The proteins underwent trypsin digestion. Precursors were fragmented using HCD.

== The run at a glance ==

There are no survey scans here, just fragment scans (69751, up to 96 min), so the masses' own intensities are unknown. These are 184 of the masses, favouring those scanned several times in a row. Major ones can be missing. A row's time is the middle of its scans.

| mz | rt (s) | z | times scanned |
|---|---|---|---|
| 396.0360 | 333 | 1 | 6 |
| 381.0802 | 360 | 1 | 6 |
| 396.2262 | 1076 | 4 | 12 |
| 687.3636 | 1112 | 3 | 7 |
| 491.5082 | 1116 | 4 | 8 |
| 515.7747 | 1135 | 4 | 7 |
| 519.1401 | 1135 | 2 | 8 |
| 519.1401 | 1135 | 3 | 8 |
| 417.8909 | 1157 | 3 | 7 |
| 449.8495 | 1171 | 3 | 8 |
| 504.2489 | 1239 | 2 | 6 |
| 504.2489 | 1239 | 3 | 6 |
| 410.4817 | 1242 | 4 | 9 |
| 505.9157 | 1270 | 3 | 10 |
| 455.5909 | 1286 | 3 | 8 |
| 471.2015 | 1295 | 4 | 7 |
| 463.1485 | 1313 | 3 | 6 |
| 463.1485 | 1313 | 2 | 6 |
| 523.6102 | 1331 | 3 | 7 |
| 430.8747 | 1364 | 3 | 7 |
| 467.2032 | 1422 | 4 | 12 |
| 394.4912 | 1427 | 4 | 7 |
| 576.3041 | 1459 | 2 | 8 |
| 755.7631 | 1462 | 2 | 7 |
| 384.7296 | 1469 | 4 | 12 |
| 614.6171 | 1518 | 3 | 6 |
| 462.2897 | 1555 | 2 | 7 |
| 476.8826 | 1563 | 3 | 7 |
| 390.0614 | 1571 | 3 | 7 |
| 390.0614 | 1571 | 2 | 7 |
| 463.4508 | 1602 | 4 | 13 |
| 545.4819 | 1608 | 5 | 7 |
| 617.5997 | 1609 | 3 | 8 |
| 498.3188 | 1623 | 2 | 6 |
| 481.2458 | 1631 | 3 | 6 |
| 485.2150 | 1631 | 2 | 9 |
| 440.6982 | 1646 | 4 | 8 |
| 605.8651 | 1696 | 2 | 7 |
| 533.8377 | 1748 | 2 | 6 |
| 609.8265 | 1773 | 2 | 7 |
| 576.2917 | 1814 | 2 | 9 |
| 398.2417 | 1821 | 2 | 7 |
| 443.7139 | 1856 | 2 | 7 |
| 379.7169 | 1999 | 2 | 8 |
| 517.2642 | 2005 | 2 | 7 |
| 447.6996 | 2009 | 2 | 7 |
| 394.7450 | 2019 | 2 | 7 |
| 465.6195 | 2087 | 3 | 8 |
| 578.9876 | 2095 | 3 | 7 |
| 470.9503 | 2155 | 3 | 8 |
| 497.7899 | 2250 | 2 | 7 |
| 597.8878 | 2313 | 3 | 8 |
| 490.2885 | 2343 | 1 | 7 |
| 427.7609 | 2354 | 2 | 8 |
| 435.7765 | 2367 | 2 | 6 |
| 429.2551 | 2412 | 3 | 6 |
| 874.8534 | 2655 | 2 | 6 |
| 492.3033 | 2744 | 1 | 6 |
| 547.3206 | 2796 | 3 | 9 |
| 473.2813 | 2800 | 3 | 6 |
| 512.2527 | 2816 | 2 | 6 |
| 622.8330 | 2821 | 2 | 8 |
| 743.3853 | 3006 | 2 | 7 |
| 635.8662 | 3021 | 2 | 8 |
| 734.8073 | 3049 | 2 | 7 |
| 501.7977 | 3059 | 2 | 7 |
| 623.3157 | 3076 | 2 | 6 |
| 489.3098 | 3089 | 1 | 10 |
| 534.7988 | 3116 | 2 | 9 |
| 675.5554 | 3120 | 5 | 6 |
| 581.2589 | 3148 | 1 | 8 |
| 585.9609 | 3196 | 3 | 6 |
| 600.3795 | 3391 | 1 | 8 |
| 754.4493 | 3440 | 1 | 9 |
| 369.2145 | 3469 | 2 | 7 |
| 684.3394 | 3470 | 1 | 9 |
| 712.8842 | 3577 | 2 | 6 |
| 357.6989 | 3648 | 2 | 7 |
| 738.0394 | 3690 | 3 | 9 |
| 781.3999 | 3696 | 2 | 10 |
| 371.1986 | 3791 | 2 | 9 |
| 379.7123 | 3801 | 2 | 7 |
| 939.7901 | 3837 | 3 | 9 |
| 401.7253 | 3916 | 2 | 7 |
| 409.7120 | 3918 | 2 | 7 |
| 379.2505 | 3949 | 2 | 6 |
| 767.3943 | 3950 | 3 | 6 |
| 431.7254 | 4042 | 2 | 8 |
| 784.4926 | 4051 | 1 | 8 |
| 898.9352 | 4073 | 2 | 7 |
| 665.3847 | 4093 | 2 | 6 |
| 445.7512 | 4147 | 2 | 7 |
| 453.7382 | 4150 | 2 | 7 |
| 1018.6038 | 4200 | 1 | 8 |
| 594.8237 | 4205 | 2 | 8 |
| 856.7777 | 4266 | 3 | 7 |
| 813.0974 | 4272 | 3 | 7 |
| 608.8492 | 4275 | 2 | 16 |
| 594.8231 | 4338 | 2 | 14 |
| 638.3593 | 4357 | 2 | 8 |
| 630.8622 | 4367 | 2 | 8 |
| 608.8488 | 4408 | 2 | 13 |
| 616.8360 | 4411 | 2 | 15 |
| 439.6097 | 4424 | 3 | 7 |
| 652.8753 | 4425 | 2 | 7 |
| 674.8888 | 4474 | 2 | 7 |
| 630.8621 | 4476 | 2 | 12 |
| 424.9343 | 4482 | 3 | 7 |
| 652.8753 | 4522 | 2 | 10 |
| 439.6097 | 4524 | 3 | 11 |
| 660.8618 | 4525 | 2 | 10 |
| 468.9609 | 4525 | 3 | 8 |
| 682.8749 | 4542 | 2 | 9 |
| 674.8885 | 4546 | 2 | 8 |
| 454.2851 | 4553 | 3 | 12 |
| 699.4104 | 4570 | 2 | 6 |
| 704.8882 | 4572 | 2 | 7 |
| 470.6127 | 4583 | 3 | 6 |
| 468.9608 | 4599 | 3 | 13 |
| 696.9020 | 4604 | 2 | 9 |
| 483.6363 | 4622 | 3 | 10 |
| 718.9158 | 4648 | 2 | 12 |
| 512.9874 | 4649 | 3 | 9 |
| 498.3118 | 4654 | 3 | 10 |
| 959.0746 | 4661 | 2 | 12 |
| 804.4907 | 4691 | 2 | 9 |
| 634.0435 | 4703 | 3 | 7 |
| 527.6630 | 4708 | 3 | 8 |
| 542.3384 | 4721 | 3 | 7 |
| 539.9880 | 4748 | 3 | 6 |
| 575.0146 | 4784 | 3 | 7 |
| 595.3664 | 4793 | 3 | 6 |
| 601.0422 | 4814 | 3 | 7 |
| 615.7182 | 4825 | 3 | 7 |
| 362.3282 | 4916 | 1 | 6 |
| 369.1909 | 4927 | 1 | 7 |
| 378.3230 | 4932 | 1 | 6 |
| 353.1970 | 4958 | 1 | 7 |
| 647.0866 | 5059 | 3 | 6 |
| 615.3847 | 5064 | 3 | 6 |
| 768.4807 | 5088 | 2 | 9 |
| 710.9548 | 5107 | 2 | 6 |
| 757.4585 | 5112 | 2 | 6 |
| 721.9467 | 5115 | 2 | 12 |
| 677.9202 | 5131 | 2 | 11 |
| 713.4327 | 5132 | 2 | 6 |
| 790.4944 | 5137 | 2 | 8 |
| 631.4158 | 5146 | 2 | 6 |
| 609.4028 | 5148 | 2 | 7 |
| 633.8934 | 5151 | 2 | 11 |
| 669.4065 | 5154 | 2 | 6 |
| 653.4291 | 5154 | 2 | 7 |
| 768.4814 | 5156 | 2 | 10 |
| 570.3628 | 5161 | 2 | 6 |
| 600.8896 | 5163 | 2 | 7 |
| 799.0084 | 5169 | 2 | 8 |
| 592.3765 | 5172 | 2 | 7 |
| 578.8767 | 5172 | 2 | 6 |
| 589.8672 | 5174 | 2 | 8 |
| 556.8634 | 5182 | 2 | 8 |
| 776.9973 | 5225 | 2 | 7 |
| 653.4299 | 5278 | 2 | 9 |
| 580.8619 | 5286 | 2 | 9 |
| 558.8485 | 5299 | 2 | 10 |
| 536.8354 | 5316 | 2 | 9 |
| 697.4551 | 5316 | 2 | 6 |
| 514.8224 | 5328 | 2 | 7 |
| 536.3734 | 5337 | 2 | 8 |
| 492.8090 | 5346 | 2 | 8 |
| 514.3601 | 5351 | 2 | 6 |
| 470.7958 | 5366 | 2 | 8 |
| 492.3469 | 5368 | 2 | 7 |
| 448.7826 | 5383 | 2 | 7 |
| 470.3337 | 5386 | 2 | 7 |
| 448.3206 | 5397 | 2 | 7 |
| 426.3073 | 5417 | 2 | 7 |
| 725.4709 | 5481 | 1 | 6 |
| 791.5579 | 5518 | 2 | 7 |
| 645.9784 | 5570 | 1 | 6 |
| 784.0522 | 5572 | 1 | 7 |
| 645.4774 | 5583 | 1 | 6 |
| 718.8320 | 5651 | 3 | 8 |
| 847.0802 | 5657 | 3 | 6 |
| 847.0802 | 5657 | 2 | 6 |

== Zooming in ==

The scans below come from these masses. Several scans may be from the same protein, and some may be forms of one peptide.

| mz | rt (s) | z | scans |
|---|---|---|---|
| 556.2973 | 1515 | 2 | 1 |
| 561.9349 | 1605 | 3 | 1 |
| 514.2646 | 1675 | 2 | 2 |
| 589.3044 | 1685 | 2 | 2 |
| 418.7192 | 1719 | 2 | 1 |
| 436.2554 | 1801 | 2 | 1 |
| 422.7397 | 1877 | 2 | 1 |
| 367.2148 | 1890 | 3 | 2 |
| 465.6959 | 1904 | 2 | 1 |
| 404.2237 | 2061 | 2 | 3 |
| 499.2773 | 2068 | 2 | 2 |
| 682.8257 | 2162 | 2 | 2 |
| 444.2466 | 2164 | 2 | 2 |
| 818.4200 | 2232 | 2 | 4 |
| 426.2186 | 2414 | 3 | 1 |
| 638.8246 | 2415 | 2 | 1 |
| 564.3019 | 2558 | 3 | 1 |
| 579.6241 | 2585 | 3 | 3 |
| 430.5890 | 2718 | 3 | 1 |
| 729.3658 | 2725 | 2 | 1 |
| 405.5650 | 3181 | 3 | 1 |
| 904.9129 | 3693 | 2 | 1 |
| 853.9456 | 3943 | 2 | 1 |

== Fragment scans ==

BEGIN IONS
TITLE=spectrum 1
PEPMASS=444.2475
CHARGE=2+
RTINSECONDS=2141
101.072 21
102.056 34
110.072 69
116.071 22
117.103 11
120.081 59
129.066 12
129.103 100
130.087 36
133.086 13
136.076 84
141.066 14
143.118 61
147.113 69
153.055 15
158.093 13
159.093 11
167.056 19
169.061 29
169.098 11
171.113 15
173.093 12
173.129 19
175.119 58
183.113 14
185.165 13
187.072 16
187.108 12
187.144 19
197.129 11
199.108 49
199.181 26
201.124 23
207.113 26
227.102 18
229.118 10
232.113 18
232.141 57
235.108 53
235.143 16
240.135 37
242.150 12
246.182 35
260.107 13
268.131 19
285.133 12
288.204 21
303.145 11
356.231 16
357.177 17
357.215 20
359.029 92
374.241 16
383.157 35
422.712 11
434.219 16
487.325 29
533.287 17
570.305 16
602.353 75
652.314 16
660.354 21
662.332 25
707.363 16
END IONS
Fragment matches: 147.113: y1 +K; 246.182: y2 +V; 374.241: y3 +Q; 487.325: y4 +L; 602.353: y5 +D; 187.072: b2 +EG; 129.103: y1-H2O; 130.087: y1-NH3; 356.231: y3-H2O; 357.215: y3-NH3; 169.061: b2-H2O; 268.131: b3-H2O; 383.157: b4-H2O; 102.056: a1; 357.177: DLQ internal; 101.072: imm(Q)
Best match: EGVDLQVK 90%

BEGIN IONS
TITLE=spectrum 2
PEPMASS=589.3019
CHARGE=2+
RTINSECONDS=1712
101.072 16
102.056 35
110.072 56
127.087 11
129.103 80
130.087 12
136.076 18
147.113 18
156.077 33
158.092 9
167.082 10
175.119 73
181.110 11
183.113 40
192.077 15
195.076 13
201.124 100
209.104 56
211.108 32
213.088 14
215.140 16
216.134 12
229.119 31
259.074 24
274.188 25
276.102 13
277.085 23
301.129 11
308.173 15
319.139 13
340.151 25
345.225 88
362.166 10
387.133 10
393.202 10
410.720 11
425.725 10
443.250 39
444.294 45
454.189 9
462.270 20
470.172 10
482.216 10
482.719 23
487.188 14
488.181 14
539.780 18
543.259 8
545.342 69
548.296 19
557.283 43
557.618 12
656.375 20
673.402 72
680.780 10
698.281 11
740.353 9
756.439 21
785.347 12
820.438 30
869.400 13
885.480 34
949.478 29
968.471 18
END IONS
Fragment matches: 175.119: y1 +R; 274.188: y2 +V; 345.225: y3 +A; 444.294: y4 +V; 545.342: y5 +T; 673.402: y6 +Q; 820.438: y7 +M[Oxidation]; 410.720: y7++; 949.478: y8 +E; 229.119: b2 +EV; 158.092: y1-NH3; 656.375: y6-NH3; 756.439: y7-CH4SO; 885.480: y8-CH4SO; 211.108: b2-H2O; 340.151: b3-H2O; 487.188: b4-H2O; 102.056: a1; 201.124: a2; 259.074: EM[Oxidation]-H2O internal; 276.102: M[Oxidation]Q internal; 277.085: EM[Oxidation] internal; 101.072: imm(Q)
Best match: EVEM[Oxidation]QTVAVR 99%

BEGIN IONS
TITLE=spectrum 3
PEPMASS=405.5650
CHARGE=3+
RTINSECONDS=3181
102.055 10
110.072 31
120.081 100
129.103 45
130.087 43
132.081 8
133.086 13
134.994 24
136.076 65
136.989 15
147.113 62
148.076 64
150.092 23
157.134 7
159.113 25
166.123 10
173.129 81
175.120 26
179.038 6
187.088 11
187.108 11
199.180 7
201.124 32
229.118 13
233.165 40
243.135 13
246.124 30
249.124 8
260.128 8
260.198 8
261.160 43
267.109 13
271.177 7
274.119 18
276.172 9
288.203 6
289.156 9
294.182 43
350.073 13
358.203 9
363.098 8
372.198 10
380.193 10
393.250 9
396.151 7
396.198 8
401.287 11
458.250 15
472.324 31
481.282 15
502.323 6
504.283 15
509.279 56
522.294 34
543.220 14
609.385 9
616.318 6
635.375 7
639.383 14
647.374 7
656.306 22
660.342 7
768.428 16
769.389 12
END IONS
Fragment matches: 147.113: y1 +K; 260.198: y2 +I; 502.323: y4 +EL; 639.383: y5 +H; 768.428: y6 +E; 458.250: y7++ +F; 187.108: b2 +VS; 129.103: y1-H2O; 130.087: y1-NH3; 159.113: a2; 380.193: HEL internal; 396.151: EHE internal; 543.220: FEHE internal; 102.055: imm(E); 110.072: imm(H); 120.081: imm(F)
Best match: VSLFEHELIK 99%

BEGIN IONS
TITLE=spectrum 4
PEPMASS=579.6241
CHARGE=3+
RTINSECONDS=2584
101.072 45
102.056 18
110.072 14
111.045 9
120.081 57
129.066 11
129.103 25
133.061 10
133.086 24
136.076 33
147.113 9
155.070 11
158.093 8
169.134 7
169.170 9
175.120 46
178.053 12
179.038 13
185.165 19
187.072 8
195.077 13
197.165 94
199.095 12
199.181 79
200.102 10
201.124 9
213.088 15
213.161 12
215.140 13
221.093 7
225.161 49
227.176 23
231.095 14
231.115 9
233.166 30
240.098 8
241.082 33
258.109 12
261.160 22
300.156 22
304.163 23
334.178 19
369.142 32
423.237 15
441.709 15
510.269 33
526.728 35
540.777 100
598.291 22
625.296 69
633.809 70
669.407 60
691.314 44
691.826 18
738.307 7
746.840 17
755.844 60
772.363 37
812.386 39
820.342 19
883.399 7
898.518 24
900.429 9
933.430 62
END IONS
Fragment matches: 175.120: y1 +R; 540.777: y9++; 598.291: y10++ +N[Deamidated]; 633.809: y11++ +A; 755.844: y13++ +ED; 812.386: y14++ +L; 227.176: b2 +IL; 158.093: y1-NH3; 625.296: y11-NH3++; 746.840: y13-H2O++; 199.181: a2; 102.056: imm(E); 136.076: imm(Y)
Best match: ILEDAN[Deamidated]GYRDEVVSR 99%

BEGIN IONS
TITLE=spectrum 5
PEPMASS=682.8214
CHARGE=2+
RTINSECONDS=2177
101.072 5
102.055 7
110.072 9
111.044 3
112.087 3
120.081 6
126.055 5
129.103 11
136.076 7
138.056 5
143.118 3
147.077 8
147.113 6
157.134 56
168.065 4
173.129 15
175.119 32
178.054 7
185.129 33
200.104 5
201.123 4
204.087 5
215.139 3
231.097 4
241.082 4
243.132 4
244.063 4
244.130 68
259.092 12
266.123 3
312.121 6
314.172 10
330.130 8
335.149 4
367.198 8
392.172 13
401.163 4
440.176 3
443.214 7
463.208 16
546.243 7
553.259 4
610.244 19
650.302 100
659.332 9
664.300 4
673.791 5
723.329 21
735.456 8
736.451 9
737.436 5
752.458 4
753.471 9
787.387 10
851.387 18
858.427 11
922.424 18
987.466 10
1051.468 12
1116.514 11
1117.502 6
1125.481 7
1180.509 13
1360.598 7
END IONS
Fragment matches: 175.119: y1 +R; 335.149: y2 +C[Carbamidomethyl]; 392.172: y3 +G; 463.208: y4 +A; 610.244: y5 +M[Oxidation]; 723.329: y6 +L; 851.387: y7 +Q; 922.424: y8 +A; 1051.468: y9 +E; 1180.509: y10 +E; 185.129: b2 +AI; 314.172: b3 +E; 443.214: b4 +E; 546.243: y5-CH4SO; 659.332: y6-CH4SO; 787.387: y7-CH4SO; 858.427: y8-CH4SO; 987.466: y9-CH4SO; 1116.514: y10-CH4SO; 157.134: a2; 312.121: EEA-H2O internal; 330.130: EEA internal; 101.072: imm(Q); 102.055: imm(E); 112.087: imm(R-NH3)
Best match: AIEEAQLM[Oxidation]AGC[Carbamidomethyl]R 99%

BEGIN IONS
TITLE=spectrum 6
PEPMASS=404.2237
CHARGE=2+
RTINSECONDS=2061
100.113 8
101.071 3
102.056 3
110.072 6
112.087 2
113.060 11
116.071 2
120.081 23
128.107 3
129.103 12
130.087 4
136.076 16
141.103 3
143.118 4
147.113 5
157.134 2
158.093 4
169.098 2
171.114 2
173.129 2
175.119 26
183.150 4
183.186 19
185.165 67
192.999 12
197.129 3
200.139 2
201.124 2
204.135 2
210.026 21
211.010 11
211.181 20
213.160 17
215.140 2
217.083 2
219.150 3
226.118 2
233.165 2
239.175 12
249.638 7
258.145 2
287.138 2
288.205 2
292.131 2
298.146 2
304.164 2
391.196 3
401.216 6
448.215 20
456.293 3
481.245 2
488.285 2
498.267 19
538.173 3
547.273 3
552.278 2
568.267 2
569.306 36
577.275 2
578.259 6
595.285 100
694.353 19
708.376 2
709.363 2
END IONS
Fragment matches: 175.119: y1 +R; 304.164: y2 +E; 391.196: y3 +S; 448.215: y4 +G; 595.285: y5 +F; 298.146: y5++; 694.353: y6 +V; 213.160: b2 +IV; 158.093: y1-NH3; 287.138: y2-NH3; 577.275: y5-H2O; 578.259: y5-NH3; 185.165: a2; 217.083: SE internal; 292.131: FGS internal; 102.056: imm(E); 112.087: imm(R-NH3); 120.081: imm(F)
Best match: IVFGSER 99%

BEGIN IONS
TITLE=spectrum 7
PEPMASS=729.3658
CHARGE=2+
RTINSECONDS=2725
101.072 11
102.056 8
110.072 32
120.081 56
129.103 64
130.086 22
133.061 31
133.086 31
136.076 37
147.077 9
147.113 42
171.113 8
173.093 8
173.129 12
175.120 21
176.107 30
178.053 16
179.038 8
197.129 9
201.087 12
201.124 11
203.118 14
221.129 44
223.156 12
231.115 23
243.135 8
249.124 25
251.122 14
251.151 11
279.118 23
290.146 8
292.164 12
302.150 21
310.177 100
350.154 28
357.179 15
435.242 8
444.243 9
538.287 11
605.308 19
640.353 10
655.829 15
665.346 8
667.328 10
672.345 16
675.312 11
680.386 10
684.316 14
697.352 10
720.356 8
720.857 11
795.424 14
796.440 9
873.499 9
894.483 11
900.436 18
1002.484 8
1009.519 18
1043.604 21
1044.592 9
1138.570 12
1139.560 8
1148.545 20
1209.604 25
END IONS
Fragment matches: 147.113: y1 +K; 310.177: y2 +Y; 538.287: y4 +ID; 667.328: y5 +E; 795.424: y6 +K; 894.483: y7 +V; 1009.519: y8 +D; 1138.570: y9 +E; 1209.604: y10 +A; 605.308: y10++; 655.829: y11++ +T; 249.124: b2 +FT; 1148.545: b10; 129.103: y1-H2O; 130.086: y1-NH3; 231.115: b2-H2O; 302.150: b3-H2O; 221.129: a2; 292.164: a3; 720.356: p-H2O++; 720.857: p-NH3++; 173.093: TA internal; 201.087: AE internal; 243.135: EI internal; 102.056: imm(E); 120.081: imm(F); 136.076: imm(Y)
Best match: FTAEDVKEIDYK 99%

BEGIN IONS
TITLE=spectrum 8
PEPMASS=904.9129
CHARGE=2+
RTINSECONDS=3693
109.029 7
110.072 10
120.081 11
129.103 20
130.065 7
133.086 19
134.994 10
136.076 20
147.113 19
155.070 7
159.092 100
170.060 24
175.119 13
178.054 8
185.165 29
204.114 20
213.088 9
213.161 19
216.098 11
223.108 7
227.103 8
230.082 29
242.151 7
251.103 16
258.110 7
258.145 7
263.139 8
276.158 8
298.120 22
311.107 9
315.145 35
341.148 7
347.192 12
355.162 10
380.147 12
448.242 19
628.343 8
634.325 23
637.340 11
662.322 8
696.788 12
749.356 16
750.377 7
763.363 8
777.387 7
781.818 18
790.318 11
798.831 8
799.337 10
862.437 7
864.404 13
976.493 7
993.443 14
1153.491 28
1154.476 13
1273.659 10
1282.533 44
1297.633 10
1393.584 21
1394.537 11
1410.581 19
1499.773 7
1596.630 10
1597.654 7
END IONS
Fragment matches: 147.113: y1 +K; 276.158: y2 +E; 347.192: y3 +A; 448.242: y4 +T; 634.325: y5 +W; 763.363: y6 +E; 864.404: y7 +T; 993.443: y8 +E; 1153.491: y9 +C[Carbamidomethyl]; 1282.533: y10 +E; 1410.581: y11 +Q; 798.831: y12++ +W; 213.161: b2 +LV; 129.103: y1-H2O; 258.145: y2-H2O; 1393.584: y11-NH3; 696.788: y11-H2O++; 790.318: y12-NH3++; 799.337: b6-NH3; 185.165: a2; 258.110: QE internal; 315.145: WQ internal; 159.092: imm(W)
Best match: LVWQEC[Carbamidomethyl]ETEWTAEK 99%

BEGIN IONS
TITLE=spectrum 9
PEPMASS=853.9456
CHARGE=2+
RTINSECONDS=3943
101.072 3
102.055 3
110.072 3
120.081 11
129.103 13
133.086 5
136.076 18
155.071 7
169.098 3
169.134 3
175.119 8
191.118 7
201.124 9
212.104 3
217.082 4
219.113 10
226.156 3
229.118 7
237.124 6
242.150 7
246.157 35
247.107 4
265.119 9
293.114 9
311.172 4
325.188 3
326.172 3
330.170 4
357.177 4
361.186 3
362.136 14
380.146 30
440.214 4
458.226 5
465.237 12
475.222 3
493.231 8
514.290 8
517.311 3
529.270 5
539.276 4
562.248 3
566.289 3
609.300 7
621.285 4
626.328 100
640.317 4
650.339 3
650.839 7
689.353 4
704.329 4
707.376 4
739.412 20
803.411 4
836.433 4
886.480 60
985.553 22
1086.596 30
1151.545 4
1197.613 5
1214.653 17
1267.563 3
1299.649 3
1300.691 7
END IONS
Fragment matches: 175.119: y1 +R; 246.157: y2 +A; 361.186: y3 +D; 529.270: y5 +PA; 626.328: y6 +P; 739.412: y7 +L; 886.480: y8 +F; 985.553: y9 +V; 1086.596: y10 +T; 1214.653: y11 +Q; 265.119: b2 +YT; 380.146: b3 +D; 493.231: b4 +I; 621.285: b5 +Q; 609.300: y6-NH3; 247.107: b2-H2O; 362.136: b3-H2O; 475.222: b4-H2O; 704.329: b6-H2O; 237.124: a2; 465.237: a4; 169.098: PA internal; 201.124: TV internal; 217.082: TD internal; 229.118: DI internal; 242.150: IQ internal; 357.177: DIQ internal; 458.226: TDIQ internal; 101.072: imm(Q); 120.081: imm(F); 136.076: imm(Y)
Best match: YTDIQTVFLPPADAR 99%

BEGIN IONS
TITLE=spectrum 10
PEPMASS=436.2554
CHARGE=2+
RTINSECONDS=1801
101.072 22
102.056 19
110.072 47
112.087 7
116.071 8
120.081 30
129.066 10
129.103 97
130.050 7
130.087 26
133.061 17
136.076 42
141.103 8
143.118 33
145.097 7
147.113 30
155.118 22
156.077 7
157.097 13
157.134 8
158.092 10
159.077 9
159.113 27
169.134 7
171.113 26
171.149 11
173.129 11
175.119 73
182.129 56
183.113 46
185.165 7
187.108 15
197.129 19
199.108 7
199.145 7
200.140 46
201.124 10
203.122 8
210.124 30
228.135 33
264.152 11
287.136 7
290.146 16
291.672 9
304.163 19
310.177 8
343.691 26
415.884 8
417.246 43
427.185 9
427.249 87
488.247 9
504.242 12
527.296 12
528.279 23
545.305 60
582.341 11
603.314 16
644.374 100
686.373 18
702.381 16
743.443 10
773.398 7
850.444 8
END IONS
Fragment matches: 175.119: y1 +R; 304.163: y2 +E; 417.246: y3 +I; 545.305: y4 +Q; 644.374: y5 +V; 743.443: y6 +V; 228.135: b2 +QV; 158.092: y1-NH3; 287.136: y2-NH3; 527.296: y4-H2O; 528.279: y4-NH3; 264.152: y4-H2O++; 210.124: b2-H2O; 310.177: b3-NH3; 101.072: a1; 200.140: a2; 427.249: p-H2O++; 171.149: VV-CO internal; 199.145: VV internal; 102.056: imm(E); 112.087: imm(R-NH3)
Best match: QVVQIER 99%

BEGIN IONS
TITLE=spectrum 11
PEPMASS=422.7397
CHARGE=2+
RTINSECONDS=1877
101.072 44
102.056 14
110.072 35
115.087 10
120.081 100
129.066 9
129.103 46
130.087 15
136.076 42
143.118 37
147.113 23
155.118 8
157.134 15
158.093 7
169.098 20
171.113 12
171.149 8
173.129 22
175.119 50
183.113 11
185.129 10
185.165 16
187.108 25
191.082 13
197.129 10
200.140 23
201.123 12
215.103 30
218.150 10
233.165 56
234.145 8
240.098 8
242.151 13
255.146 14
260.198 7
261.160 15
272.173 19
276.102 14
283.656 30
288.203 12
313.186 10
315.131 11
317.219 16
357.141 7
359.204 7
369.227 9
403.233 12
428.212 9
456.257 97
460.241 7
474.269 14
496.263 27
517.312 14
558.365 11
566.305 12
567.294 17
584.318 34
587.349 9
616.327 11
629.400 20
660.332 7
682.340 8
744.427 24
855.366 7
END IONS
Fragment matches: 175.119: y1 +R; 272.173: y2 +P; 359.204: y3 +S; 456.257: y4 +P; 584.318: y5 +Q; 261.160: b2 +FL; 158.093: y1-NH3; 255.146: y2-NH3; 566.305: y5-H2O; 567.294: y5-NH3; 283.656: y5-H2O++; 233.165: a2; 101.072: imm(Q); 120.081: imm(F)
Best match: FLQPSPR 99%

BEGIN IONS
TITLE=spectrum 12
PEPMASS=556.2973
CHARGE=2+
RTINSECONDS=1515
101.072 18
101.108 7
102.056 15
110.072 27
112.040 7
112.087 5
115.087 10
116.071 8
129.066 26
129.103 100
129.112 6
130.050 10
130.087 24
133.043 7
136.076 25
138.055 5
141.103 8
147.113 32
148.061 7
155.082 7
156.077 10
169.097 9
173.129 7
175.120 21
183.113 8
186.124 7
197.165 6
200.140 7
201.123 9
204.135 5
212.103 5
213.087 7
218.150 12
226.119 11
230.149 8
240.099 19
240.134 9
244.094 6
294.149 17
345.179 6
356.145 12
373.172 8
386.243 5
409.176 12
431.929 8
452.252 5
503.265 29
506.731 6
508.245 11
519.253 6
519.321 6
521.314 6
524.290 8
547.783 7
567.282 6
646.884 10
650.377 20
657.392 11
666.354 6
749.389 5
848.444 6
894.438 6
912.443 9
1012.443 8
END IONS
Fragment matches: 147.113: y1 +K; 218.150: y2 +A; 452.252: y4 +AY; 567.282: y5 +D; 666.354: y6 +V; 912.443: y8 +VM[Oxidation]; 200.140: b2 +KA; 894.438: b8; 129.103: y1-H2O; 130.087: y1-NH3; 201.123: y2-NH3; 749.389: y7-CH4SO; 183.113: b2-NH3; 101.108: a1; 547.783: p-NH3++; 136.076: imm(Y)
Best match: KAVM[Oxidation]VDAYAK 99%

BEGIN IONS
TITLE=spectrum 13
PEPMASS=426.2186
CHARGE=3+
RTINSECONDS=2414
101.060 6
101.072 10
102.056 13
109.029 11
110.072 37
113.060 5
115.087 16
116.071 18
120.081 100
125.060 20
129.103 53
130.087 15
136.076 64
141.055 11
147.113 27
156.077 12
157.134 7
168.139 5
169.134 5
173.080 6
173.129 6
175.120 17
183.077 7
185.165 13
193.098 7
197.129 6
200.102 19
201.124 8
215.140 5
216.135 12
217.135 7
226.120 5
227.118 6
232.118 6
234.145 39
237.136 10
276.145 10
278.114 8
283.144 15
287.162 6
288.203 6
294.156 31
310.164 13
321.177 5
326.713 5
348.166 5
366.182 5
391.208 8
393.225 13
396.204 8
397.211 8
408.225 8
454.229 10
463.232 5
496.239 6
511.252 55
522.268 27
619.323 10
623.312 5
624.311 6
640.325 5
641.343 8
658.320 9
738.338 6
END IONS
Fragment matches: 147.113: y1 +K; 234.145: y2 +S; 397.211: y3 +Y; 454.229: y4 +G; 511.252: y5 +G; 658.320: y6 +F; 294.156: b3 +GVH; 393.225: b4 +V; 522.268: b5 +E; 619.323: b6 +P; 310.164: b6++; 130.087: y1-NH3; 216.135: y2-H2O; 276.145: b3-H2O; 129.103: a2; 237.136: VH internal; 278.114: GGY internal; 463.232: HVEP internal; 102.056: imm(E); 110.072: imm(H); 120.081: imm(F); 136.076: imm(Y)
Best match: GVHVEPFGGYSK 99%

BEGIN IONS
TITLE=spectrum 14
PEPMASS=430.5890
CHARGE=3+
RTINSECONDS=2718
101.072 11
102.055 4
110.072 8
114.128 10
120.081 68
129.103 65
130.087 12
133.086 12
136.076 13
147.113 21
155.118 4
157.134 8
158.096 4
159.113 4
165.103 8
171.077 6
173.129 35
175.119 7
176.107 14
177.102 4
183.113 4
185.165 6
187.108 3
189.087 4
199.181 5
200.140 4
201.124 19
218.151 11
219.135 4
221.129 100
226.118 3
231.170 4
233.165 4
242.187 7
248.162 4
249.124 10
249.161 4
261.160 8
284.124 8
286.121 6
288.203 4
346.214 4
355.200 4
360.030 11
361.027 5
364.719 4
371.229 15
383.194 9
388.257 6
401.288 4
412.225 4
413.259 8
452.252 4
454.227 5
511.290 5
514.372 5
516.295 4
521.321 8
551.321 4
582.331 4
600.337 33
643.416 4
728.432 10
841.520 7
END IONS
Fragment matches: 147.113: y1 +K; 218.151: y2 +A; 159.113: y3++ +V; 388.257: y4 +A; 600.337: y6 +PD; 728.432: y7 +K; 364.719: y7++; 841.520: y8 +I; 521.321: y10++ +SI; 249.124: b2 +TF; 129.103: y1-H2O; 130.087: y1-NH3; 200.140: y2-H2O; 201.124: y2-NH3; 371.229: y4-NH3; 582.331: y6-H2O; 221.129: a2; 242.187: IK internal; 284.124: PDA internal; 383.194: PDAV internal; 454.227: PDAVA internal; 120.081: imm(F)
Best match: TFSIIKPDAVAK 99%

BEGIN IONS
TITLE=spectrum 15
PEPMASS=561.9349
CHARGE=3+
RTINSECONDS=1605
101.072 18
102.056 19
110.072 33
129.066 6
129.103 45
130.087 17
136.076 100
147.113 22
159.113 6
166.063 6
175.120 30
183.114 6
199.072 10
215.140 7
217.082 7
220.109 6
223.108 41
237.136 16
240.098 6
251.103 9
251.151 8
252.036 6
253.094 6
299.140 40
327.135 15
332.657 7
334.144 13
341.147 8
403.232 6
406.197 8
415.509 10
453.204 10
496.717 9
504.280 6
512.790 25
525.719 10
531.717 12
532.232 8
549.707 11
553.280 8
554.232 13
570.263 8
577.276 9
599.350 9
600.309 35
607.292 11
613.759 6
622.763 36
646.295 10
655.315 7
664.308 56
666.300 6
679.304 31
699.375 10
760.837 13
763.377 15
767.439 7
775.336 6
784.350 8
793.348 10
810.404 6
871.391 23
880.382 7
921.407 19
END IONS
Fragment matches: 175.120: y1 +R; 403.232: y3 +VE; 607.292: y5 +GM[Oxidation]; 763.377: y7 +VG; 237.136: b2 +VH; 577.276: b5 +PDQ; 664.308: b6 +S; 332.657: b6++; 793.348: b7 +E; 921.407: b8 +Q; 600.309: y6-CH4SO; 784.350: y14-NH3++; 646.295: b6-H2O; 775.336: b7-H2O; 341.147: PDQ internal; 101.072: imm(Q); 102.056: imm(E); 110.072: imm(H)
Best match: VHPDQSEQVGGM[Oxidation]VER 99%

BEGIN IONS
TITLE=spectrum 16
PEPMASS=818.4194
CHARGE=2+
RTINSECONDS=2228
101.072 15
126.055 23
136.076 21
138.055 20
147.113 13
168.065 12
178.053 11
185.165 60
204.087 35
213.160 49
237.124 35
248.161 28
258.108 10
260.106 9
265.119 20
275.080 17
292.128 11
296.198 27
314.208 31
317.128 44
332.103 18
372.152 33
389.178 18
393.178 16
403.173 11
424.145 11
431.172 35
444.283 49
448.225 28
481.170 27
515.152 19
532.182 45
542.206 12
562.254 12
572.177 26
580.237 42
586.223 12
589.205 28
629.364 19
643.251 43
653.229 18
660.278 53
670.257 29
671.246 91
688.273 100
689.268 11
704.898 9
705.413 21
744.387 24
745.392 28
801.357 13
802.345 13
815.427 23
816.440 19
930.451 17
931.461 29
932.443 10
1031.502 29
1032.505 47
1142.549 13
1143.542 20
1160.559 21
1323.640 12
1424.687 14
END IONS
Fragment matches: 147.113: y1 +K; 248.161: y2 +T; 444.283: y4 +PV; 629.364: y6 +GQ; 744.387: y7 +N[Deamidated]; 815.427: y8 +A; 930.451: y9 +D; 1031.502: y10 +T; 213.160: b2 +LV; 314.208: b3 +T; 296.198: b3-H2O; 185.165: a2; 372.152: AN[Deamidated]GQ internal; 393.178: TYQ internal; 101.072: imm(Q); 136.076: imm(Y)
Best match: LVTYQTDAN[Deamidated]GQPVTK 99%

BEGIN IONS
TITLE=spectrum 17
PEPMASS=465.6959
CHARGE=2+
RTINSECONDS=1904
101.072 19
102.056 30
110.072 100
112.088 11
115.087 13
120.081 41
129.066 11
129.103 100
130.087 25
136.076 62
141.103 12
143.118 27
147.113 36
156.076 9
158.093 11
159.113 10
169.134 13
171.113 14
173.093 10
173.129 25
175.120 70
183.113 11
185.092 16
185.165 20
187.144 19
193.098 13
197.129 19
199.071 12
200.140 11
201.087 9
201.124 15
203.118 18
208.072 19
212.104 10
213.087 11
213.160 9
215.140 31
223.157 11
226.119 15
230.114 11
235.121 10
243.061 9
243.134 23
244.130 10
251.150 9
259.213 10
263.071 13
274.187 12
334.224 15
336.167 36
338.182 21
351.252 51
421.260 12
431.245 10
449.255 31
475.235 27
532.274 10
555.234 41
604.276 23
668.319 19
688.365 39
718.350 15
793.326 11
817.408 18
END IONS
Fragment matches: 175.120: y1 +R; 338.182: y2 +Y; 555.234: y4 +GC[Carbamidomethyl]; 668.319: y5 +L; 263.071: b2 +M[Oxidation]D; 158.093: y1-NH3; 199.071: b2-CH4SO; 112.088: imm(R-NH3); 136.076: imm(Y)
Best match: M[Oxidation]DLGC[Carbamidomethyl]YR 98%

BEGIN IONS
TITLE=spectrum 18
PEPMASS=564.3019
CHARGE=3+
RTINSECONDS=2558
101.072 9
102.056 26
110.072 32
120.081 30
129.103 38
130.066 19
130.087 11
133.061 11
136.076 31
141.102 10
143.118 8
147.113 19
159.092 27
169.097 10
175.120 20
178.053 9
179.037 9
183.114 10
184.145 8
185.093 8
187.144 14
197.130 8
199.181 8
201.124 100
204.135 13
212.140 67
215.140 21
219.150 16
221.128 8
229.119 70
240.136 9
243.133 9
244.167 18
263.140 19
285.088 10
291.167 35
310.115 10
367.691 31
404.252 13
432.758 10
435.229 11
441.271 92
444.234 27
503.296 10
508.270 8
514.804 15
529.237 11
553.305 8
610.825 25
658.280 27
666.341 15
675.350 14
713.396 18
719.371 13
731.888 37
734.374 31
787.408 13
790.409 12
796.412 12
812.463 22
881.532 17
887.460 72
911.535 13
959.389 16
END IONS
Fragment matches: 147.113: y1 +K; 204.135: y2 +G; 291.167: y3 +S; 404.252: y4 +I; 713.396: y7 +TAH; 812.463: y8 +V; 911.535: y9 +V; 610.825: y12++ +N[Deamidated]GH; 675.350: y13++ +E; 731.888: y14++ +L; 796.412: y15++ +E; 229.119: b2 +VE; 129.103: y1-H2O; 130.087: y1-NH3; 666.341: y13-H2O++; 787.408: y15-H2O++; 201.124: a2; 310.115: N[Deamidated]GH internal; 102.056: imm(E); 110.072: imm(H)
Best match: VELEN[Deamidated]GHVVTAHISGK 98%

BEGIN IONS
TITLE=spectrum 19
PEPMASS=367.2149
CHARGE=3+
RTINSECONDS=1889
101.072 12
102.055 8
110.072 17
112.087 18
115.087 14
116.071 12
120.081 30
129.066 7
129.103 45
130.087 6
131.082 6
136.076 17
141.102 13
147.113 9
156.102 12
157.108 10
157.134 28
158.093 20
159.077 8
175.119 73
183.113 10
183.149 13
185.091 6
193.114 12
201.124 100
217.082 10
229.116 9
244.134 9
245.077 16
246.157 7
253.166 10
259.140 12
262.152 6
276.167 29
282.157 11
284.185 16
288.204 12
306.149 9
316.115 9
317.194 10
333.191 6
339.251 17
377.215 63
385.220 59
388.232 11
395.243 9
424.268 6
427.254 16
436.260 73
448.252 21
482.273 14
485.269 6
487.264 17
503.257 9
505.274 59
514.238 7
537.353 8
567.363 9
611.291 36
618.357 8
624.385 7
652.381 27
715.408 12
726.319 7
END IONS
Fragment matches: 175.119: y1 +R; 276.167: y2 +T; 377.215: y3 +T; 448.252: y4 +A; 505.274: y5 +G; 618.357: y6 +L; 715.408: y7 +P; 436.260: y8++ +R; 229.116: b2 +DI; 385.220: b3 +R; 193.114: b3++; 482.273: b4 +P; 652.381: b6 +LG; 157.108: y1-H2O; 158.093: y1-NH3; 259.140: y2-NH3; 487.264: y5-H2O; 244.134: y5-H2O++; 427.254: y8-H2O++; 201.124: a2; 624.385: a6; 101.072: GA-CO internal; 129.066: GA internal; 424.268: RPLG internal; 112.087: imm(R-NH3)
Best match: DIRPLGATTR 99%

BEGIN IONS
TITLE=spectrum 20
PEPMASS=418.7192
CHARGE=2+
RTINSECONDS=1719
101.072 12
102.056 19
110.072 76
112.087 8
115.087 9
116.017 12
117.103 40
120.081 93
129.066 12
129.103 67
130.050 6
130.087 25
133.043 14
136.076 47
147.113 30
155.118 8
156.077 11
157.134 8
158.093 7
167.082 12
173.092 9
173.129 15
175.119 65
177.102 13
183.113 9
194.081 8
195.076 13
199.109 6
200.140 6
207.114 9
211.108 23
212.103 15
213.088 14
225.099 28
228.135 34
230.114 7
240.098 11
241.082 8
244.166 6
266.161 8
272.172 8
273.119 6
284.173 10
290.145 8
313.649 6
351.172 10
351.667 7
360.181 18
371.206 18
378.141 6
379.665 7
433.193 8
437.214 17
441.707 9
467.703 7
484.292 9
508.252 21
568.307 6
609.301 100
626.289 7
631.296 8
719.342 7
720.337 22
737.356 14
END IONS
Fragment matches: 175.119: y1 +R; 290.145: y2 +D; 437.214: y3 +F; 508.252: y4 +A; 609.301: y5 +T; 737.356: y6 +Q; 228.135: b2 +VQ; 158.093: y1-NH3; 273.119: y2-NH3; 719.342: y6-H2O; 720.337: y6-NH3; 360.181: y6-H2O++; 211.108: b2-NH3; 200.140: a2; 101.072: imm(Q); 112.087: imm(R-NH3); 120.081: imm(F)
Best match: VQTAFDR 99%

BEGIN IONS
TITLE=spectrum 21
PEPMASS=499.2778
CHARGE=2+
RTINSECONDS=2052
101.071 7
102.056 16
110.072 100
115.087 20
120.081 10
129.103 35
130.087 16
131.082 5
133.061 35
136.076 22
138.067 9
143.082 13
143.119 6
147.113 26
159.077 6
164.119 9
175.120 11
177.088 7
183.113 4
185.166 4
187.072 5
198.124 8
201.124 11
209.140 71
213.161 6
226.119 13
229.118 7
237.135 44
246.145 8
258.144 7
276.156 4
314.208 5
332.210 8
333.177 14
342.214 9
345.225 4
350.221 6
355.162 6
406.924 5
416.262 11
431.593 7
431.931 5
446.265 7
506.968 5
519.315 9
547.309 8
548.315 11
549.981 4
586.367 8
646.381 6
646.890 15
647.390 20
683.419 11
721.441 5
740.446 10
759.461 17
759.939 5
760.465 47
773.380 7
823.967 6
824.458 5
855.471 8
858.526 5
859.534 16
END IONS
Fragment matches: 175.120: y1 +R; 345.225: y3 +AV; 416.262: y4 +A; 586.367: y6 +GL; 683.419: y7 +P; 342.214: y7++; 740.446: y8 +G; 855.471: y9 +D; 143.082: b2 +AA; 115.087: a2
Best match: AADGPGLAAVR 90%

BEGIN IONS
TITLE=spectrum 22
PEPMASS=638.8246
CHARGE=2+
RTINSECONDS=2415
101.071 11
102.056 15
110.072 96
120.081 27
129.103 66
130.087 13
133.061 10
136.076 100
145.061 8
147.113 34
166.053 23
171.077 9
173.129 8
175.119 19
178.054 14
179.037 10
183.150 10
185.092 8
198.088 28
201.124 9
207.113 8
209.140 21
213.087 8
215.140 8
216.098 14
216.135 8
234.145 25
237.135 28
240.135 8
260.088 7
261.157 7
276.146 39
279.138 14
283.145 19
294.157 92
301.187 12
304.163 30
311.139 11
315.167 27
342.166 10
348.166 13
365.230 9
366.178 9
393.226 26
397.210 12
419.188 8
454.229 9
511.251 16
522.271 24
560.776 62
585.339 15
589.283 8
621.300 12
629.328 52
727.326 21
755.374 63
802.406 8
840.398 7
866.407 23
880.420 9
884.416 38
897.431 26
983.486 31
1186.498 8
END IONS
The same neutral mass as scan 13, at another charge and at about the same time. Recurring here: scan 13's b3, b4, b5, y1, y2, y3, y4 and y5.
Fragment matches: 147.113: y1 +K; 234.145: y2 +S; 397.210: y3 +Y; 454.229: y4 +G; 511.251: y5 +G; 755.374: y7 +PF; 884.416: y8 +E; 983.486: y9 +V; 560.776: y10++ +H; 294.157: b3 +GVH; 393.226: b4 +V; 522.271: b5 +E; 130.087: y1-NH3; 216.135: y2-H2O; 866.407: y8-H2O; 276.146: b3-H2O; 129.103: a2; 365.230: a4; 209.140: VH-CO internal; 237.135: VH internal; 348.166: HVE-H2O internal; 366.178: HVE internal; 102.056: imm(E); 110.072: imm(H); 120.081: imm(F); 136.076: imm(Y)
Best match: GVHVEPFGGYSK 99%

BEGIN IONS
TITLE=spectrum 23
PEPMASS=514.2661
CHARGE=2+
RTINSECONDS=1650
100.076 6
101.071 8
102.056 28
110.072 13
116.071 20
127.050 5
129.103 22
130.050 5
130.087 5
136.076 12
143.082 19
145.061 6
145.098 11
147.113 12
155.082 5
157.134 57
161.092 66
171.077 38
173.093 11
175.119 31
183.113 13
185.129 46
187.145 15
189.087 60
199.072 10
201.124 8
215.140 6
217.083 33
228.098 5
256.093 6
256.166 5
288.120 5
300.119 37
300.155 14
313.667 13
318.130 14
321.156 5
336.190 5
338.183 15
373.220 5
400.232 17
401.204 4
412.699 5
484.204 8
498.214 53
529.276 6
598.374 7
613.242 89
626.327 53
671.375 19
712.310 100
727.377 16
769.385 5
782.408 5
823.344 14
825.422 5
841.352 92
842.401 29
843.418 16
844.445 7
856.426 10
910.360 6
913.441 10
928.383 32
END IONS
Fragment matches: 175.119: y1 +R; 529.276: y4 +QPE; 626.327: y5 +P; 313.667: y5++; 727.377: y6 +T; 300.155: b3 +GEI; 401.204: b4 +T; 101.071: imm(Q); 102.056: imm(E)
Best match: GEITPQPER picked at isotope +1 20% / LDATWHAGR picked at isotope +1 15% / another sequence or form 65%
Different peptides fit this precursor.

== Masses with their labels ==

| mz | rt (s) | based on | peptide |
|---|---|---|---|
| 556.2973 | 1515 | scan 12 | KAVM[Oxidation]VDAYAK |
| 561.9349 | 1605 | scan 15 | VHPDQSEQVGGM[Oxidation]VER |
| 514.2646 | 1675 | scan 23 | GEITPQPER picked at isotope +1 (only a guess) |
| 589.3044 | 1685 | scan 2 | EVEM[Oxidation]QTVAVR |
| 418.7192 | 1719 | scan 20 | VQTAFDR |
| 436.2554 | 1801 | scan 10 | QVVQIER |
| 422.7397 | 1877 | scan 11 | FLQPSPR |
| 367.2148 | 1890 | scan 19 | DIRPLGATTR |
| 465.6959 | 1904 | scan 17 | M[Oxidation]DLGC[Carbamidomethyl]YR |
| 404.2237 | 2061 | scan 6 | IVFGSER |
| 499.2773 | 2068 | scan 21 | AADGPGLAAVR |
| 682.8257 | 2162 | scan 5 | AIEEAQLM[Oxidation]AGC[Carbamidomethyl]R |
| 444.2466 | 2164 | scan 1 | EGVDLQVK |
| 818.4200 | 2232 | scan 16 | LVTYQTDAN[Deamidated]GQPVTK |
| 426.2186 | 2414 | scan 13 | GVHVEPFGGYSK |
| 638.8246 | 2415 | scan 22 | GVHVEPFGGYSK |
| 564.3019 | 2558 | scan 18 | VELEN[Deamidated]GHVVTAHISGK |
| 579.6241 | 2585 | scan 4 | ILEDAN[Deamidated]GYRDEVVSR |
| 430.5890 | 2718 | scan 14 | TFSIIKPDAVAK |
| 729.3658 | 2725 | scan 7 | FTAEDVKEIDYK |
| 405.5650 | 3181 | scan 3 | VSLFEHELIK |
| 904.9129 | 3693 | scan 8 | LVWQEC[Carbamidomethyl]ETEWTAEK |
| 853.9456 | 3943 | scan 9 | YTDIQTVFLPPADAR |